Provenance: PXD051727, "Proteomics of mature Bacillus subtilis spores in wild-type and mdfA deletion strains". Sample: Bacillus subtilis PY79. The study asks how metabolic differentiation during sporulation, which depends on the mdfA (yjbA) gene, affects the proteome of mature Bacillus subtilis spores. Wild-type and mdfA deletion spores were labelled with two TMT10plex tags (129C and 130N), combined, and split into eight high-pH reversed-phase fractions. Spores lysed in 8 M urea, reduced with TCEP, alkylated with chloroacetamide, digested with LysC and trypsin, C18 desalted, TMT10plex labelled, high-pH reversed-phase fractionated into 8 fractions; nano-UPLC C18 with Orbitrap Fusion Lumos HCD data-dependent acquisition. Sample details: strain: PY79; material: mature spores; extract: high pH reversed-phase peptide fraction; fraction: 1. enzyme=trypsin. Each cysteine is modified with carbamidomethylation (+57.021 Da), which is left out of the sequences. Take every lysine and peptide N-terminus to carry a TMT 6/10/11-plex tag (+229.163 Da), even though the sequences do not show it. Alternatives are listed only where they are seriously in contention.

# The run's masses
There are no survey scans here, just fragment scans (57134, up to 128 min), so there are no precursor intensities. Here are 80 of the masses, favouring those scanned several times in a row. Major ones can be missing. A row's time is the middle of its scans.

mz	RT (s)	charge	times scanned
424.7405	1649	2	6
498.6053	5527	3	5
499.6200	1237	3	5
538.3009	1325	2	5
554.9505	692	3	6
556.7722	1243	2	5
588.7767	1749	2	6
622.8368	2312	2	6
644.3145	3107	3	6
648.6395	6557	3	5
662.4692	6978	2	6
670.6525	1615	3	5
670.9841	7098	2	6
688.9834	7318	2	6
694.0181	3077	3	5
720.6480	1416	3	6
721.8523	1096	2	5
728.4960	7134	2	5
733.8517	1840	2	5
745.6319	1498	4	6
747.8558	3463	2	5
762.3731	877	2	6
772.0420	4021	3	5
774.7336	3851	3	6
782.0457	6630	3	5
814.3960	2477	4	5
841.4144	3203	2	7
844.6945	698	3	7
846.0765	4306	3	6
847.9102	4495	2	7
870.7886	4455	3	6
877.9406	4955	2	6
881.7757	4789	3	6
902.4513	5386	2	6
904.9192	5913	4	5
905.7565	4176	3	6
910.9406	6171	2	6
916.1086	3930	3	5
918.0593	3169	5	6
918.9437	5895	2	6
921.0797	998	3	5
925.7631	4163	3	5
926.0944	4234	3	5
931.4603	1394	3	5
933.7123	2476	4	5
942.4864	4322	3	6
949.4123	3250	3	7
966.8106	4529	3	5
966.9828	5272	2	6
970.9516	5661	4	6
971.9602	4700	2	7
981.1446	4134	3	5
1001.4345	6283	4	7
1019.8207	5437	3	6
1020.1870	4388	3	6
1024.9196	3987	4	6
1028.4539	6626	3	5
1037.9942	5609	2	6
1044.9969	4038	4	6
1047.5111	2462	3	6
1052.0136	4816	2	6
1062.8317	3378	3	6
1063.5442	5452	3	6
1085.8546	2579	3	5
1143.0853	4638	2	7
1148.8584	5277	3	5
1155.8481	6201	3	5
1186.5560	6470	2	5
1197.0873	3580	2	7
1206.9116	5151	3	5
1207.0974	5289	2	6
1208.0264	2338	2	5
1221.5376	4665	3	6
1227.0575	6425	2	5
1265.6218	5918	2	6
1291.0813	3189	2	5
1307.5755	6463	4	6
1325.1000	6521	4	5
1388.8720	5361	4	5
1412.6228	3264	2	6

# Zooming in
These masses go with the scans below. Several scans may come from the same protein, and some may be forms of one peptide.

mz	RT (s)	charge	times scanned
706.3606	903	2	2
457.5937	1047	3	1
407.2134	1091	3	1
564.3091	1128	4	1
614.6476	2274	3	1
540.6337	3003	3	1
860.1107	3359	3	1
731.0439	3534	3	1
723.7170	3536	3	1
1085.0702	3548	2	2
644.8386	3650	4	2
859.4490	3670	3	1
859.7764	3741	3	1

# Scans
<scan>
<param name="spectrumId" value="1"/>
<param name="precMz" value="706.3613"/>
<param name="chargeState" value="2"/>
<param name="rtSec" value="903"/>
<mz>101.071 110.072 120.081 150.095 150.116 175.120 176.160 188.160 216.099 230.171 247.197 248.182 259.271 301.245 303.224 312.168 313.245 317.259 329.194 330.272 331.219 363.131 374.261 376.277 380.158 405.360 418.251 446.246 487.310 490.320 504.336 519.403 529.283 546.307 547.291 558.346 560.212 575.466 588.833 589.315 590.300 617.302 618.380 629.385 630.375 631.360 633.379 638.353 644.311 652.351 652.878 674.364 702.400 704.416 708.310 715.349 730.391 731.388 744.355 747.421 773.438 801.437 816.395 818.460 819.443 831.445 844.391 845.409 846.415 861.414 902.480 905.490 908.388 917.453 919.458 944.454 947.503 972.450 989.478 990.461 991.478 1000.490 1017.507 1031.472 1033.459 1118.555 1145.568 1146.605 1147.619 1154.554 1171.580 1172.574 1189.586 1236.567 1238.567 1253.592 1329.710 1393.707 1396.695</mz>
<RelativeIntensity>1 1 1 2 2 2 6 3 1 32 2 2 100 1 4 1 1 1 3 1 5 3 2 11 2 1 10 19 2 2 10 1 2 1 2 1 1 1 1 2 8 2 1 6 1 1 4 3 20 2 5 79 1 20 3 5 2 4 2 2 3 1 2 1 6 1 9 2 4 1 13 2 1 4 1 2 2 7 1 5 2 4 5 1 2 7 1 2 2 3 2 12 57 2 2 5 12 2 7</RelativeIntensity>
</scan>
First choice: TDM[Oxidation]DAEQK
Confidence in the match: 99%
Assignments: {"101.071": "imm. Q", "230.171": "whole tag", "303.224": "a1", "331.219": "b1", "376.277": "y1", "418.251": "a2", "446.246": "b2", "487.310": "y2-NH3", "504.336": "y2", "529.283": "b3-CH4SO", "633.379": "y3", "644.311": "b4-CH4SO", "674.364": "prec-CH4SO++", "704.416": "y4", "708.310": "b4", "715.349": "b5-CH4SO", "801.437": "y5-H2O", "819.443": "y5", "844.391": "b6-CH4SO", "902.480": "y6-CH4SO", "908.388": "b6", "972.450": "b7-CH4SO", "1017.507": "y7-CH4SO"}

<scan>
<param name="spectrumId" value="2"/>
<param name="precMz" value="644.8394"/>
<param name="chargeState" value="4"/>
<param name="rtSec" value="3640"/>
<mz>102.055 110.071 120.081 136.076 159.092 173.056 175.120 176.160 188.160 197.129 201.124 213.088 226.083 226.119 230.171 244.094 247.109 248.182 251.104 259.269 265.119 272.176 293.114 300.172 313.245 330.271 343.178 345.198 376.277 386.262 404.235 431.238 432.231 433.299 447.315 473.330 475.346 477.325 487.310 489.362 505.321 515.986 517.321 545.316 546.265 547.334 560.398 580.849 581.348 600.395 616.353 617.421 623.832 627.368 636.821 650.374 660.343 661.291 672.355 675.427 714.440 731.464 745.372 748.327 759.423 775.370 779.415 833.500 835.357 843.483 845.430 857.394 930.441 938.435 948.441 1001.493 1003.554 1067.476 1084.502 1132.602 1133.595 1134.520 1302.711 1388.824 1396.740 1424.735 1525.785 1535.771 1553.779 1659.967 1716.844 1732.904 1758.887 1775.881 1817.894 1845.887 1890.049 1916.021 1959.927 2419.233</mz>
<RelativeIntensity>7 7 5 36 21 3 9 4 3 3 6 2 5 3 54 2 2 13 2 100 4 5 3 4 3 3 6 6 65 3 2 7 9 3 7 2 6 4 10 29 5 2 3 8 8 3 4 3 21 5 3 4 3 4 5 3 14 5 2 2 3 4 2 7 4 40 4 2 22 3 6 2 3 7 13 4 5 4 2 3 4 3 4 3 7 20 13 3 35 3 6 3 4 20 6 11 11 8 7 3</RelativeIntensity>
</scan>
First choice: DSIDDYEKEYENQLK
Confidence in the match: 99%
Assignments: {"102.055": "imm. E", "136.076": "imm. Y", "230.171": "whole tag", "345.198": "b1", "376.277": "y1", "404.235": "a2", "432.231": "b2", "489.362": "y2", "517.321": "a3", "545.316": "b3", "600.395": "y3-NH3", "616.353": "EKE internal", "617.421": "y3", "650.374": "YEK internal", "660.343": "b4", "714.440": "y4-NH3", "731.464": "y4", "775.370": "b5", "779.415": "YEKE internal", "843.483": "y5-NH3", "938.435": "b6", "1067.476": "b7", "1396.740": "a8", "1424.735": "b8", "1525.785": "a9", "1535.771": "b9-H2O", "1553.779": "b9", "1716.844": "b10", "1817.894": "a11", "1845.887": "b11", "1959.927": "b12"}

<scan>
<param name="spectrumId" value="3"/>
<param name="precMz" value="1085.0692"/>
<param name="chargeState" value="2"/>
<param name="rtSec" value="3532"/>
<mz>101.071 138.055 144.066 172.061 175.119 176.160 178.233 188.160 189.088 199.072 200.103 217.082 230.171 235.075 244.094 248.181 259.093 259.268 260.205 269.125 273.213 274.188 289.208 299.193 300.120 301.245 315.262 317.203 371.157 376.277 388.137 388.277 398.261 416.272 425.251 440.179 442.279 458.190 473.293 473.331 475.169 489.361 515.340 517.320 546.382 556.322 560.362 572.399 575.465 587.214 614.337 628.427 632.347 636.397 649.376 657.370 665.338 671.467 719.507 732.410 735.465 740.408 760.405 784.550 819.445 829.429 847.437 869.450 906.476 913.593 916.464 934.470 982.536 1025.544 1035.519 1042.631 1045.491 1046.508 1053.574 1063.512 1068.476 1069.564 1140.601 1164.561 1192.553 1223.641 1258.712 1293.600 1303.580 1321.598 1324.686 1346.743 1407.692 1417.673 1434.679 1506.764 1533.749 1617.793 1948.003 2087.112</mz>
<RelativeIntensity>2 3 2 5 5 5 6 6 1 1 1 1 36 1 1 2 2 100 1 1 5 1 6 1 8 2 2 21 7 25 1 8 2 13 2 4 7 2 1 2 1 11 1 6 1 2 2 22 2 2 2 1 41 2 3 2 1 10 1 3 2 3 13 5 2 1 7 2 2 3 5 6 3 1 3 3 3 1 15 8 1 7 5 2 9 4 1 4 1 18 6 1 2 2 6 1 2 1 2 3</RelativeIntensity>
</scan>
First choice: SVTDQSSEEEIVM[Oxidation]IK
Confidence in the match: 99%
Assignments: {"101.071": "imm. Q", "230.171": "whole tag", "289.208": "a1", "317.203": "b1", "376.277": "y1", "388.137": "EEE internal", "388.277": "a2", "398.261": "b2-H2O", "416.272": "b2", "475.169": "SEEE internal", "489.361": "y2", "517.320": "b3", "572.399": "y3-CH4SO", "614.337": "b4-H2O", "632.347": "b4", "636.397": "y3", "671.467": "y4-CH4SO", "732.410": "a5", "735.465": "y4", "760.405": "b5", "784.550": "y5-CH4SO", "819.445": "a6", "829.429": "b6-H2O", "847.437": "b6", "906.476": "a7", "913.593": "y6-CH4SO", "916.464": "b7-H2O", "934.470": "b7", "1035.519": "a8", "1042.631": "y7-CH4SO", "1063.512": "b8", "1164.561": "a9", "1192.553": "b9", "1258.712": "y9-CH4SO", "1293.600": "a10", "1303.580": "b10-H2O", "1321.598": "b10", "1434.679": "b11", "1533.749": "b12"}

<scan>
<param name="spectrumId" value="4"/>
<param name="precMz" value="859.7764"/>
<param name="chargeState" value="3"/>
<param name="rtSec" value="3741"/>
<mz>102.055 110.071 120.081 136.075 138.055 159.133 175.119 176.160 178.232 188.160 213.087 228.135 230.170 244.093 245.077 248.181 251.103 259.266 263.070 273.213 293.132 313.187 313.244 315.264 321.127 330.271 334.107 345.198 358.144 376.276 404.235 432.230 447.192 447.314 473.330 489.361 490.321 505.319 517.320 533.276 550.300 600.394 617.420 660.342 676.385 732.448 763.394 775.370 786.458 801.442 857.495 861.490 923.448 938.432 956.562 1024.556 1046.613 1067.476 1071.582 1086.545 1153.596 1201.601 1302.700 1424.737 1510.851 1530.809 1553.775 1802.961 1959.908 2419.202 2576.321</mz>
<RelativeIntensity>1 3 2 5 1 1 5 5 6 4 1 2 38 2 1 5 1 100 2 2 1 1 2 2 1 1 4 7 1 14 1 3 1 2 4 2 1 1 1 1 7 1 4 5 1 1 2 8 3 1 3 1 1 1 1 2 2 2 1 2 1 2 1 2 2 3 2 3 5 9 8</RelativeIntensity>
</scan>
Against scan 2, the neutral mass is about 0.98 Da heavier. Shared peaks include that scan's b5, b6, b7, b8, b9, y1, y2 and y3. Shifted by that mass: scan 2's y4 to 732.448.
First choice: DSIDDYEKEYEN[Deamidated]QLK
Confidence in the match: 99%
Assignments: {"102.055": "imm. E", "136.075": "imm. Y", "230.170": "whole tag", "345.198": "b1", "376.276": "y1", "404.235": "a2", "432.230": "b2", "489.361": "y2", "517.320": "a3", "600.394": "y3-NH3", "617.420": "y3", "660.342": "b4", "732.448": "y4", "775.370": "b5", "861.490": "y5", "923.448": "b11++", "938.432": "b6", "1024.556": "y6", "1067.476": "b7", "1153.596": "y7", "1424.737": "b8", "1510.851": "y8", "1553.775": "b9", "1802.961": "y10"}

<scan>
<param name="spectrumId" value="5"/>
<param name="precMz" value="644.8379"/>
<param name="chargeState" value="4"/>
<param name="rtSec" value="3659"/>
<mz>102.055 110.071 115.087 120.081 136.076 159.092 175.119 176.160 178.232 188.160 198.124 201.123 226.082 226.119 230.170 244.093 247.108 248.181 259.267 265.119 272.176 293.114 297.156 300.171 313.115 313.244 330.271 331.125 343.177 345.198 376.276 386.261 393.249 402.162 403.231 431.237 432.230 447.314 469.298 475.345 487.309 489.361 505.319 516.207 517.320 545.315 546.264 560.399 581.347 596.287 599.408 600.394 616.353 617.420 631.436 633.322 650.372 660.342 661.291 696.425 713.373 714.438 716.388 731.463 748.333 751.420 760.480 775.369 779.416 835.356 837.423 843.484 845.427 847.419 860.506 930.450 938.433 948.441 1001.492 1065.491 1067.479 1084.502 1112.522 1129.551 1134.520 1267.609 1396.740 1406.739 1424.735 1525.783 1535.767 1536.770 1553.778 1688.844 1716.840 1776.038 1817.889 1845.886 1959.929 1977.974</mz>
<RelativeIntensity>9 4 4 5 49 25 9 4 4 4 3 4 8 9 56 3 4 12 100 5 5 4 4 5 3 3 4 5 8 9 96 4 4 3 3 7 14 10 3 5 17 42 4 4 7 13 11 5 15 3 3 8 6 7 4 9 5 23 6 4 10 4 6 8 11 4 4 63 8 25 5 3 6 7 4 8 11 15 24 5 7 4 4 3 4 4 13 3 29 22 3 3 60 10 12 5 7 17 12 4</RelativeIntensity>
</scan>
The same precursor as scan 2 and at about the same time. Shared peaks include that scan's b9, b10, b11, b12, y1, y2, y3 and y4.
First choice: DSIDDYEKEYENQLK
Confidence in the match: 99%
Assignments: {"102.055": "imm. E", "136.076": "imm. Y", "201.123": "SI internal", "226.082": "EN-H2O internal", "230.170": "whole tag", "244.093": "EN internal", "265.119": "YE-CO internal", "293.114": "YE internal", "345.198": "b1", "376.276": "y1", "432.230": "b2", "469.298": "EK-H2O internal", "487.309": "EK internal", "489.361": "y2", "517.320": "a3", "545.315": "b3", "599.408": "y3-H2O", "600.394": "y3-NH3", "616.353": "EKE internal", "617.420": "y3", "650.372": "YEK internal", "660.342": "b4", "714.438": "y4-NH3", "731.463": "y4", "775.369": "b5", "779.416": "YEKE internal", "843.484": "y5-NH3", "860.506": "y5", "938.433": "b6", "1067.479": "b7", "1396.740": "a8", "1424.735": "b8", "1525.783": "a9", "1535.767": "b9-H2O", "1536.770": "b9-H2O M+1", "1553.778": "b9", "1688.844": "a10", "1716.840": "b10", "1817.889": "a11", "1845.886": "b11", "1959.929": "b12"}

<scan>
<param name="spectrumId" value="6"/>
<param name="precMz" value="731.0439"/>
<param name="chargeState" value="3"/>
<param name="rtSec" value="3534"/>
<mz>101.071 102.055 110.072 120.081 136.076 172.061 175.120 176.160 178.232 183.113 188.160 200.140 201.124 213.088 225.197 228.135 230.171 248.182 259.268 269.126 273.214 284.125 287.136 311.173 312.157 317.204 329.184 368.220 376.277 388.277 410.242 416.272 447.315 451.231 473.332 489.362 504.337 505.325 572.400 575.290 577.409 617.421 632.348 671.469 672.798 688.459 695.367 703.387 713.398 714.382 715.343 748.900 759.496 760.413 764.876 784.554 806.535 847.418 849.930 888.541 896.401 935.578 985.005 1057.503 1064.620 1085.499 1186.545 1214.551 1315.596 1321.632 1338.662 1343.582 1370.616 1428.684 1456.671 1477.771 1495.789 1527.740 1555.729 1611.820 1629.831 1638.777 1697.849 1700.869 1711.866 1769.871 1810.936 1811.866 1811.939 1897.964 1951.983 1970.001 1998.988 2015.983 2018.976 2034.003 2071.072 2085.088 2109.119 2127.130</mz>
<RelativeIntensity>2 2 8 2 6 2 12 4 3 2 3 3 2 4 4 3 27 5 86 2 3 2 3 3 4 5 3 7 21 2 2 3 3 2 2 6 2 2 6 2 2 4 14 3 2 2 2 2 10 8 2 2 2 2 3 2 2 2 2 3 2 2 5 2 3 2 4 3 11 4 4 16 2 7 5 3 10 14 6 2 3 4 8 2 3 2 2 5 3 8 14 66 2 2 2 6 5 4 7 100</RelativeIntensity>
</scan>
First choice: SVTDQSSEEEIVM[Oxidation]IK plus a sodium ion in place of a proton (+21.982 Da), site not determined
Confidence in the match: 40%
Not ruled out: other 60%
Assignments: {"101.071": "imm. Q", "102.055": "imm. E", "230.171": "whole tag", "317.204": "b1", "376.277": "y1", "388.277": "a2", "416.272": "b2", "489.362": "y2", "572.400": "y3-CH4SO", "632.348": "b4", "671.469": "y4-CH4SO", "760.413": "b5", "784.554": "y5-CH4SO", "1057.503": "a8", "1085.499": "b8", "1186.545": "a9", "1214.551": "b9", "1315.596": "a10", "1343.582": "b10", "1456.671": "b11", "1495.789": "y11-CH4SO", "1527.740": "a12", "1555.729": "b12", "1638.777": "b13-CH4SO", "1711.866": "y13-CH4SO", "1810.936": "y14-CH4SO", "1811.939": "y14-CH4SO M+1"}

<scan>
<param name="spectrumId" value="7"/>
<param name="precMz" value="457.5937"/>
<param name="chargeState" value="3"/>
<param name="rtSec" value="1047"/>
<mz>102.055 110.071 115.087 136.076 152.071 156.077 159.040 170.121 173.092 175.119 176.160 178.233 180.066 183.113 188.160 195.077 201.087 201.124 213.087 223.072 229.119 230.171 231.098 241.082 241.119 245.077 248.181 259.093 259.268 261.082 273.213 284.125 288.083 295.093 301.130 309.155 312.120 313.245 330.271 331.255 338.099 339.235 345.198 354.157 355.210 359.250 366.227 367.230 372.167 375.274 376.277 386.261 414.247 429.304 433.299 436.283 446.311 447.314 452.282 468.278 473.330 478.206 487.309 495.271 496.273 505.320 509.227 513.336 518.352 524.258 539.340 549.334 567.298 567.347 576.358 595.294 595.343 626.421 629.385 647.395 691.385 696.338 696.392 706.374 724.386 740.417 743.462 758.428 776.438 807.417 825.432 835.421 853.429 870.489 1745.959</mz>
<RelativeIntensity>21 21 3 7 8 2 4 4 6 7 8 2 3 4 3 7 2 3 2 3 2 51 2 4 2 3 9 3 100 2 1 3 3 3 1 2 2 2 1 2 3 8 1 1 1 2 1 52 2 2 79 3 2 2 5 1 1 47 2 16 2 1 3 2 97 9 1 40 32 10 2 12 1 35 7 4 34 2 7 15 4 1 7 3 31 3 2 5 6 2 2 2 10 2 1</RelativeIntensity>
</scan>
First choice: HEVEEAAK
Confidence in the match: 99%
Assignments: {"102.055": "imm. E", "110.071": "imm. H", "173.092": "EA-CO internal", "201.087": "EA internal", "201.124": "EV-CO internal", "229.119": "EV internal", "230.171": "whole tag", "231.098": "EE-CO internal", "241.082": "EE-H2O internal", "259.093": "EE internal", "339.235": "a1", "359.250": "y1-NH3", "367.230": "b1", "376.277": "y1", "429.304": "y2-H2O", "447.314": "y2", "468.278": "a2", "496.273": "b2", "518.352": "y3", "567.347": "a3", "595.343": "b3", "629.385": "y4-H2O", "647.395": "y4", "696.392": "a4", "706.374": "b4-H2O", "724.386": "b4", "758.428": "y5-H2O", "776.438": "y5", "825.432": "a5", "835.421": "b5-H2O", "853.429": "b5"}

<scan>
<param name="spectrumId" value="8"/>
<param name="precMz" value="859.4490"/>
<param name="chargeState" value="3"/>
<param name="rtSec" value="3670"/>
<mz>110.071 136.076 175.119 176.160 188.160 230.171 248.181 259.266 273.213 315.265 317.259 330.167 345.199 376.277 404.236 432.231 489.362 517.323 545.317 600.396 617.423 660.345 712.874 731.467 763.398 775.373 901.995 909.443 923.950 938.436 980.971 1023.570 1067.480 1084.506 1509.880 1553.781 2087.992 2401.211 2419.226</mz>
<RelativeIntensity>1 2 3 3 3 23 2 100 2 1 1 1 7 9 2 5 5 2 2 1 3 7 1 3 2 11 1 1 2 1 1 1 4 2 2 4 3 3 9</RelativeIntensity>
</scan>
Same neutral mass as scan 5, at another charge and at about the same time. Shared peaks include scan 5's b5, b6, b7, b9, y1, y2, y3 and y4.
First choice: DSIDDYEKEYENQLK
Confidence in the match: 99%
Assignments: {"136.076": "imm. Y", "230.171": "whole tag", "345.199": "b1", "376.277": "y1", "404.236": "a2", "432.231": "b2", "489.362": "y2", "517.323": "a3", "545.317": "b3", "600.396": "y3-NH3", "617.423": "y3", "660.345": "b4", "712.874": "b8++", "731.467": "y4", "775.373": "b5", "938.436": "b6", "1023.570": "y6", "1067.480": "b7", "1509.880": "y8", "1553.781": "b9", "2087.992": "b13"}

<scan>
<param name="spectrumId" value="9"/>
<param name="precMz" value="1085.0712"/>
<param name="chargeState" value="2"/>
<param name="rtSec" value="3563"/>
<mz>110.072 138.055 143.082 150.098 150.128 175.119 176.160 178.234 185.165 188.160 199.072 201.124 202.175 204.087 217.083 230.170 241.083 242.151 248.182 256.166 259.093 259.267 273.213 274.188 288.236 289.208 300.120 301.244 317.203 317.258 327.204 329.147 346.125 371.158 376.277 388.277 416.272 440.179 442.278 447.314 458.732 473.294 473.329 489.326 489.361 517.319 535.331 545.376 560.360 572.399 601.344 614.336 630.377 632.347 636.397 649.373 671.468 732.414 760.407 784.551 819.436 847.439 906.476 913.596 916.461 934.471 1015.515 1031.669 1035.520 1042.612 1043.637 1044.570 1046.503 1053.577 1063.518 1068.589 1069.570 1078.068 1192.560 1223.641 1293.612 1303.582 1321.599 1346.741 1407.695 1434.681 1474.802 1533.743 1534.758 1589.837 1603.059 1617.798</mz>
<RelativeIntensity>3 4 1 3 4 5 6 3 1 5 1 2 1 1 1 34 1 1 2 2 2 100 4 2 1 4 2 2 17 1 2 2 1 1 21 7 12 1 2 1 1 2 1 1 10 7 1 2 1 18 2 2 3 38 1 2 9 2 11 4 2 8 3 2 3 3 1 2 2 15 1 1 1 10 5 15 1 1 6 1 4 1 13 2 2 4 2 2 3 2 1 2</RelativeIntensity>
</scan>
The same precursor as scan 3. The peaks in common include that scan's b8, b9, b10, b11, b12, y1, y2 and y3.
First choice: SVTDQSSEEEIVM[Oxidation]IK
Confidence in the match: 99%
Assignments: {"230.170": "whole tag", "289.208": "a1", "317.203": "b1", "346.125": "SEE internal", "376.277": "y1", "388.277": "a2", "416.272": "b2", "489.326": "a3", "489.361": "y2", "517.319": "b3", "572.399": "y3-CH4SO", "614.336": "b4-H2O", "632.347": "b4", "636.397": "y3", "671.468": "y4-CH4SO", "732.414": "a5", "760.407": "b5", "784.551": "y5-CH4SO", "847.439": "b6", "906.476": "a7", "913.596": "y6-CH4SO", "916.461": "b7-H2O", "934.471": "b7", "1035.520": "a8", "1063.518": "b8", "1192.560": "b9", "1293.612": "a10", "1303.582": "b10-H2O", "1321.599": "b10", "1434.681": "b11", "1533.743": "b12"}

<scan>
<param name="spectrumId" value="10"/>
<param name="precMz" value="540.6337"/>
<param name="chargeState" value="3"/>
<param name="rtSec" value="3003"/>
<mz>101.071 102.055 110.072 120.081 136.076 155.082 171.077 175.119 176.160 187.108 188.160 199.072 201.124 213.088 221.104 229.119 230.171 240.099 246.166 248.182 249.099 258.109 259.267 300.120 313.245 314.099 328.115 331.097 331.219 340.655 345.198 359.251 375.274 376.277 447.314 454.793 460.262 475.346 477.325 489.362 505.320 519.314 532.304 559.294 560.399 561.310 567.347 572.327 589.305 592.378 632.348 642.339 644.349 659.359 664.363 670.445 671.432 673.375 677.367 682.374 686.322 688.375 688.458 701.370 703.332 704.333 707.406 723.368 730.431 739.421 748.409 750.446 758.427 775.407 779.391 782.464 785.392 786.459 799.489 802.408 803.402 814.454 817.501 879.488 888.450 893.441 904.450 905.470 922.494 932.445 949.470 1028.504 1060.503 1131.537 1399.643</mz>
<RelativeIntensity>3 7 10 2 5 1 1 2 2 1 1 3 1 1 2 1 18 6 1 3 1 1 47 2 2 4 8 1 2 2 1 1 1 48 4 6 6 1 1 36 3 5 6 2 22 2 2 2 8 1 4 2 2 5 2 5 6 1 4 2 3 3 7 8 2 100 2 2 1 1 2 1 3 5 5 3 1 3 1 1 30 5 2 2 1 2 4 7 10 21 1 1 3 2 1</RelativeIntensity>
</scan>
First choice: TEEDVEQALK
Confidence in the match: 99%
Assignments: {"101.071": "imm. Q", "102.055": "imm. E", "201.124": "VE-CO internal", "229.119": "VE internal", "230.171": "whole tag", "240.099": "EQ-H2O internal", "258.109": "EQ internal", "331.219": "b1", "359.251": "y1-NH3", "376.277": "y1", "460.262": "b2", "489.362": "y2", "560.399": "y3", "561.310": "a3", "589.305": "b3", "670.445": "y4-H2O", "671.432": "y4-NH3", "686.322": "b4-H2O", "688.458": "y4", "704.333": "b4", "775.407": "a5", "785.392": "b5-H2O", "799.489": "y5-H2O", "803.402": "b5", "817.501": "y5", "904.450": "a6", "932.445": "b6", "1060.503": "b7", "1131.537": "b8"}

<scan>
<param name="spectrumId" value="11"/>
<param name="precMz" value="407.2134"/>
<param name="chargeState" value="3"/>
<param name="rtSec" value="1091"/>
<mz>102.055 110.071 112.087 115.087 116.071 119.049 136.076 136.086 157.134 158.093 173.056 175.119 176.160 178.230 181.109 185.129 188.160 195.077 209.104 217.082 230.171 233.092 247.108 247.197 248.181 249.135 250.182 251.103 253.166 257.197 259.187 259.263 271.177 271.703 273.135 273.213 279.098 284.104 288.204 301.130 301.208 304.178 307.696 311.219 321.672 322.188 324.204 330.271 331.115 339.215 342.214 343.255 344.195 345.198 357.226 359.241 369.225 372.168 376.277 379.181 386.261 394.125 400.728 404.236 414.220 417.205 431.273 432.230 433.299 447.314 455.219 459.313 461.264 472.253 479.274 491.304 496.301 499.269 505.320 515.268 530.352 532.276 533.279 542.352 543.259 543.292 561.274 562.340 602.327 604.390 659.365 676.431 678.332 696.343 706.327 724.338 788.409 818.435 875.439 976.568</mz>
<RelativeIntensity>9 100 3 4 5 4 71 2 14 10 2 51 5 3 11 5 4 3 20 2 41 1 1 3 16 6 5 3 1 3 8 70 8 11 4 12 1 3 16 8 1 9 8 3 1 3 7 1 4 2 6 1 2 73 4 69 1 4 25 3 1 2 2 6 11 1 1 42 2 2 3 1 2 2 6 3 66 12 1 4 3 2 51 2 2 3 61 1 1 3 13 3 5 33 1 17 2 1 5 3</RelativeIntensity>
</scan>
First choice: N[Deamidated]SEYHALR
Confidence in the match: 99%
Assignments: {"102.055": "imm. E", "110.071": "imm. H", "112.087": "imm. R-NH3", "136.076": "imm. Y", "157.134": "AL-CO internal", "158.093": "y1-NH3", "175.119": "y1", "181.109": "HA-CO internal", "185.129": "AL internal", "209.104": "HA internal", "217.082": "SE internal", "230.171": "whole tag", "271.177": "y2-NH3", "273.135": "YH-CO internal", "288.204": "y2", "301.130": "YH internal", "321.672": "y5-NH3++", "322.188": "HAL internal", "342.214": "y3-NH3", "345.198": "b1", "359.241": "y3", "372.168": "YHA internal", "404.236": "a2", "414.220": "b2-H2O", "432.230": "b2", "479.274": "y4-NH3", "496.301": "y4", "533.279": "a3", "543.259": "b3-H2O", "561.274": "b3", "659.365": "y5", "696.343": "a4", "706.327": "b4-H2O", "724.338": "b4", "788.409": "y6", "875.439": "y7"}

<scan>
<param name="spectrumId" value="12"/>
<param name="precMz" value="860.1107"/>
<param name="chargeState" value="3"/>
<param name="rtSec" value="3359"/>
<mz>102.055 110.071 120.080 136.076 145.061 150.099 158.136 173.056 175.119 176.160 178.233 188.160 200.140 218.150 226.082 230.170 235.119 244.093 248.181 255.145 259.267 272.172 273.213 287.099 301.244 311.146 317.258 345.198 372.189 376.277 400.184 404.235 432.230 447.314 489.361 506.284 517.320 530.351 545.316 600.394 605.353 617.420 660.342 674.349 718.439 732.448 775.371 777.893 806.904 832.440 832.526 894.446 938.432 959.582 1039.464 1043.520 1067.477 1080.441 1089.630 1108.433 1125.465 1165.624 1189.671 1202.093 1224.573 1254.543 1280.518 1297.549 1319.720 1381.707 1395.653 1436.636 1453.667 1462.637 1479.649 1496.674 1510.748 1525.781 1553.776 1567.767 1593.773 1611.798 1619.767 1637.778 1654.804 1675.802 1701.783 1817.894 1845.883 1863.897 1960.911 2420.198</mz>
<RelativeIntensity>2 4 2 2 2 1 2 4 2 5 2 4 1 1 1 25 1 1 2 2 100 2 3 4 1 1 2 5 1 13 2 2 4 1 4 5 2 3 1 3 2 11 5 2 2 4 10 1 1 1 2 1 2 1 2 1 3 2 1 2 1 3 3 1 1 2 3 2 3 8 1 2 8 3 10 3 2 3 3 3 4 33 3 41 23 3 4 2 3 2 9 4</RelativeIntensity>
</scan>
First choice: DSIDDYEKEYEN[Deamidated]QLK picked at isotope +1
Confidence in the match: 90%
Assignments: {"102.055": "imm. E", "136.076": "imm. Y", "230.170": "whole tag", "345.198": "b1", "376.277": "y1", "404.235": "a2", "432.230": "b2", "489.361": "y2", "517.320": "a3", "545.316": "b3", "600.394": "y3-NH3", "617.420": "y3", "660.342": "b4", "732.448": "y4", "775.371": "b5", "938.432": "b6", "1067.477": "b7", "1525.781": "a9", "1553.776": "b9", "1817.894": "a11", "1845.883": "b11", "1960.911": "b12"}

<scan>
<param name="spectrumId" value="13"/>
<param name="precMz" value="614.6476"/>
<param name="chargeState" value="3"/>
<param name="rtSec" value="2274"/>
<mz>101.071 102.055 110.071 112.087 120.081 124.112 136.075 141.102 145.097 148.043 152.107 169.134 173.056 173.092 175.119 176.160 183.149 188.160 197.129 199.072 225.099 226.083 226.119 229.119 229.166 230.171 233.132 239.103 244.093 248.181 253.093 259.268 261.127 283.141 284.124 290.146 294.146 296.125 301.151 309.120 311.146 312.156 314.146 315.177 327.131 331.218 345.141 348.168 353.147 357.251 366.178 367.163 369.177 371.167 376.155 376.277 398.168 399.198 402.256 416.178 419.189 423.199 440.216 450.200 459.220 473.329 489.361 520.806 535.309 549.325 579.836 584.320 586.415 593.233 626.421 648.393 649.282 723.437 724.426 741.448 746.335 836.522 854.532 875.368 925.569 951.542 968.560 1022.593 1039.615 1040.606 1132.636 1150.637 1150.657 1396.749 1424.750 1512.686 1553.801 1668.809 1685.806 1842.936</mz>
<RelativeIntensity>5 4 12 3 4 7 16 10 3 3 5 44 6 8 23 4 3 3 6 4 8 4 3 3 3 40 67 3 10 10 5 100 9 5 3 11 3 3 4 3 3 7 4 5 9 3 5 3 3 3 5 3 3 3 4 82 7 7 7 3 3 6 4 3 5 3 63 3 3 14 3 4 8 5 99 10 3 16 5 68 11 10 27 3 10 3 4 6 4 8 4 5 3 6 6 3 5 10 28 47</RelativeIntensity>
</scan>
First choice: TAFVYREPTEEDR
Confidence in the match: 90%
Assignments: {"102.055": "imm. E", "112.087": "imm. R-NH3", "120.081": "imm. F", "136.075": "imm. Y", "175.119": "y1", "230.171": "whole tag", "290.146": "y2", "331.218": "b1", "402.256": "b2", "419.189": "y3", "549.325": "b3", "648.393": "b4", "649.282": "y5", "746.335": "y6", "875.368": "y7"}

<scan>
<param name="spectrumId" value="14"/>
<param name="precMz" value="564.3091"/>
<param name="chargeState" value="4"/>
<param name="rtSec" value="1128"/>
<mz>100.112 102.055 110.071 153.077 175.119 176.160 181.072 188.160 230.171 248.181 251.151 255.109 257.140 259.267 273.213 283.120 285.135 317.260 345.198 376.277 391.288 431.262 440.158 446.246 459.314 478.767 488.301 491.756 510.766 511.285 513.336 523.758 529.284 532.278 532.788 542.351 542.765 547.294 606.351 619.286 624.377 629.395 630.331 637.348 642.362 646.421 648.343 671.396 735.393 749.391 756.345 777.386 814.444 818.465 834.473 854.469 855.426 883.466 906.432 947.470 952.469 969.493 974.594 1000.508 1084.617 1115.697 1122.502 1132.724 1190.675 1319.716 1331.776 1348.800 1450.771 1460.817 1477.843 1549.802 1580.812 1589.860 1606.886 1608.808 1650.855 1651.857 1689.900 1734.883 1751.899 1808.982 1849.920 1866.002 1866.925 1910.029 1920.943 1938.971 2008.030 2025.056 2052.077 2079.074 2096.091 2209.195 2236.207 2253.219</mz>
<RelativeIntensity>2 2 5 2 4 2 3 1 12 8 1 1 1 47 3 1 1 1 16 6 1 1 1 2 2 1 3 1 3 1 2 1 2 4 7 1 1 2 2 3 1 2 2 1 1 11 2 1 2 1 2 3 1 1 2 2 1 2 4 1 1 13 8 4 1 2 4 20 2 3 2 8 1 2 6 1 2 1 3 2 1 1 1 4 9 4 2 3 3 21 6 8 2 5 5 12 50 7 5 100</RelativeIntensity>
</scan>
First choice: N[Deamidated]TTTEETDKEGGKR
Confidence in the match: 99%
Assignments: {"102.055": "imm. E", "175.119": "y1", "230.171": "whole tag", "345.198": "b1", "446.246": "b2", "529.284": "b3-H2O", "547.294": "b3", "624.377": "y7++", "629.395": "y4-NH3", "630.331": "b4-H2O", "637.348": "y13+++", "646.421": "y4", "648.343": "b4", "749.391": "a5", "777.386": "b5", "854.469": "y11++", "906.432": "b6", "1115.697": "y6-NH3", "1122.502": "b8", "1132.724": "y6", "1331.776": "y8-NH3", "1348.800": "y8", "1460.817": "y9-NH3", "1477.843": "y9", "1580.812": "a10", "1589.860": "y10-NH3", "1606.886": "y10", "1608.808": "b10", "1808.982": "y12", "1910.029": "y13"}

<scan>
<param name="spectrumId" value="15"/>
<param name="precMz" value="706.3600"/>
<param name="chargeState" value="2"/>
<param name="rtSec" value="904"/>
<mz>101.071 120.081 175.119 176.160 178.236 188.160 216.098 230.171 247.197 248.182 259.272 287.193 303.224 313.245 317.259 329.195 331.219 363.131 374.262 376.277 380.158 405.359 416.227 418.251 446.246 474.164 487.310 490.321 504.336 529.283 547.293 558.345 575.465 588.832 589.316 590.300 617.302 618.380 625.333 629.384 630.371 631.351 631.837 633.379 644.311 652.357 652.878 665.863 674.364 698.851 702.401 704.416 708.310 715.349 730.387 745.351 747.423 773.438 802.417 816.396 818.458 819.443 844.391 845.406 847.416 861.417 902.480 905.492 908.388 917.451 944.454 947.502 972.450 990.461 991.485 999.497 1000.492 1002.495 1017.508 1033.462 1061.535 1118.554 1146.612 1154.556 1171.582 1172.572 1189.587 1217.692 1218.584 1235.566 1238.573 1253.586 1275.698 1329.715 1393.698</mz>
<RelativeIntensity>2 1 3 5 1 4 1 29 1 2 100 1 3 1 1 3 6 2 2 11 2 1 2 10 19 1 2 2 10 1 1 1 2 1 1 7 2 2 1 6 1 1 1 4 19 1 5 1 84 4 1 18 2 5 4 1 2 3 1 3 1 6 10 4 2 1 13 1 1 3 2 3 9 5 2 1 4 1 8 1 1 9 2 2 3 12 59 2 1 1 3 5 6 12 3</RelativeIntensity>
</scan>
Same precursor as scan 1 and at about the same time. Shared peaks include that scan's b2, b4, b6, y1, y2, y3, y4 and y5.
First choice: TDM[Oxidation]DAEQK
Confidence in the match: 99%
Assignments: {"101.071": "imm. Q", "230.171": "whole tag", "303.224": "a1", "331.219": "b1", "376.277": "y1", "418.251": "a2", "446.246": "b2", "487.310": "y2-NH3", "504.336": "y2", "529.283": "b3-CH4SO", "633.379": "y3", "644.311": "b4-CH4SO", "674.364": "prec-CH4SO++", "704.416": "y4", "708.310": "b4", "715.349": "b5-CH4SO", "802.417": "y5-NH3", "819.443": "y5", "844.391": "b6-CH4SO", "902.480": "y6-CH4SO", "908.388": "b6", "972.450": "b7-CH4SO", "1017.508": "y7-CH4SO"}

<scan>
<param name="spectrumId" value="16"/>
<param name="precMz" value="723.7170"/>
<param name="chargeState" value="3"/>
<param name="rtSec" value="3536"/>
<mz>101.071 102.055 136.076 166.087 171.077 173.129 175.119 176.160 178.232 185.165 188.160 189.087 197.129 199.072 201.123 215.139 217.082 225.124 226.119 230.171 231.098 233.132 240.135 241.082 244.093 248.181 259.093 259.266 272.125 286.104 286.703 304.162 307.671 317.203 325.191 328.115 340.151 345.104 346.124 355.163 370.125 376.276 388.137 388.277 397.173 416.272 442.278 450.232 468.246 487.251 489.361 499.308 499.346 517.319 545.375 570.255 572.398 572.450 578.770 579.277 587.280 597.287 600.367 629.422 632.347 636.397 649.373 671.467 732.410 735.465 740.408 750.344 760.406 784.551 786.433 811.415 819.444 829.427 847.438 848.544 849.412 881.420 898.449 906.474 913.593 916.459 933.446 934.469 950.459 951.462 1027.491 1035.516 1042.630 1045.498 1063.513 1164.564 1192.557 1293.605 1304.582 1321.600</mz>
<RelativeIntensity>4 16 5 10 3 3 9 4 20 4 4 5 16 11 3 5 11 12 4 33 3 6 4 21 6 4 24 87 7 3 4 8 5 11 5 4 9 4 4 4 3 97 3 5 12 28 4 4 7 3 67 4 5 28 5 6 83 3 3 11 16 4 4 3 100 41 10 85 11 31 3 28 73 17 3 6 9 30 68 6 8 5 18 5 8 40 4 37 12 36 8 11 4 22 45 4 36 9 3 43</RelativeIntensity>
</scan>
Same neutral mass as scan 9, in a different charge state and at about the same time. Recurring here: that scan's b6, b7, b8, b9, b10, y1, y2 and y3.
First choice: SVTDQSSEEEIVM[Oxidation]IK
Confidence in the match: 99%
Assignments: {"101.071": "imm. Q", "102.055": "imm. E", "173.129": "VT-CO internal", "189.087": "TD-CO internal", "199.072": "TD-H2O internal", "201.123": "VT internal", "217.082": "TD internal", "230.171": "whole tag", "231.098": "EE-CO internal", "241.082": "EE-H2O internal", "244.093": "DQ internal", "259.093": "EE internal", "317.203": "b1", "328.115": "SEE-H2O internal", "346.124": "SEE internal", "370.125": "EEE-H2O internal", "376.276": "y1", "388.137": "EEE internal", "388.277": "a2", "416.272": "b2", "489.361": "y2", "499.308": "b3-H2O", "517.319": "b3", "572.398": "y3-CH4SO", "632.347": "b4", "636.397": "y3", "671.467": "y4-CH4SO", "732.410": "a5", "735.465": "y4", "760.406": "b5", "784.551": "y5-CH4SO", "819.444": "a6", "829.427": "b6-H2O", "847.438": "b6", "848.544": "y5", "906.474": "a7", "913.593": "y6-CH4SO", "916.459": "b7-H2O", "934.469": "b7", "1035.516": "a8", "1045.498": "b8-H2O", "1063.513": "b8", "1164.564": "a9", "1192.557": "b9", "1293.605": "a10", "1304.582": "b10-NH3", "1321.600": "b10"}

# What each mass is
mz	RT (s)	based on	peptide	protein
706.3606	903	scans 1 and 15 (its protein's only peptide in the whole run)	TDM[Oxidation]DAEQK	ypvA (rests on one peptide)
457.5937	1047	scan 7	HEVEEAAK	hmp
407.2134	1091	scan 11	N[Deamidated]SEYHALR	hmp
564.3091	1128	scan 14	N[Deamidated]TTTEETDKEGGKR	spoIIIAG
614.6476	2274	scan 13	TAFVYREPTEEDR	hmp
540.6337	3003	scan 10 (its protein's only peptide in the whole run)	TEEDVEQALK	glpP (rests on one peptide)
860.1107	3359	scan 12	DSIDDYEKEYEN[Deamidated]QLK picked at isotope +1	spoIIIAG
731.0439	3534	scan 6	SVTDQSSEEEIVM[Oxidation]IK plus a sodium ion in place of a proton (+21.982 Da), site not determined (only a guess)	spoIIIAG, if the peptide is right
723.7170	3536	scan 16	SVTDQSSEEEIVM[Oxidation]IK	spoIIIAG
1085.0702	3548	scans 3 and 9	SVTDQSSEEEIVM[Oxidation]IK	spoIIIAG
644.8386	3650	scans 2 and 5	DSIDDYEKEYENQLK	spoIIIAG
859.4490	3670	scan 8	DSIDDYEKEYENQLK	spoIIIAG
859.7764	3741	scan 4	DSIDDYEKEYEN[Deamidated]QLK	spoIIIAG

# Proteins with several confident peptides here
- Scans 2, 3, 4, 5, 8, 9, 12, 14 and 16: 3 peptides of Stage III sporulation protein AG (spoIIIAG, P49784). These scans cover residues 91-105 and 139-167 of its 229 residues. Scan 6 may belong here too.
- Scans 7, 11 and 13: 3 peptides of Flavohemoprotein (hmp, P49852). These scans cover residues 298-313 and 319-331 of its 399 residues.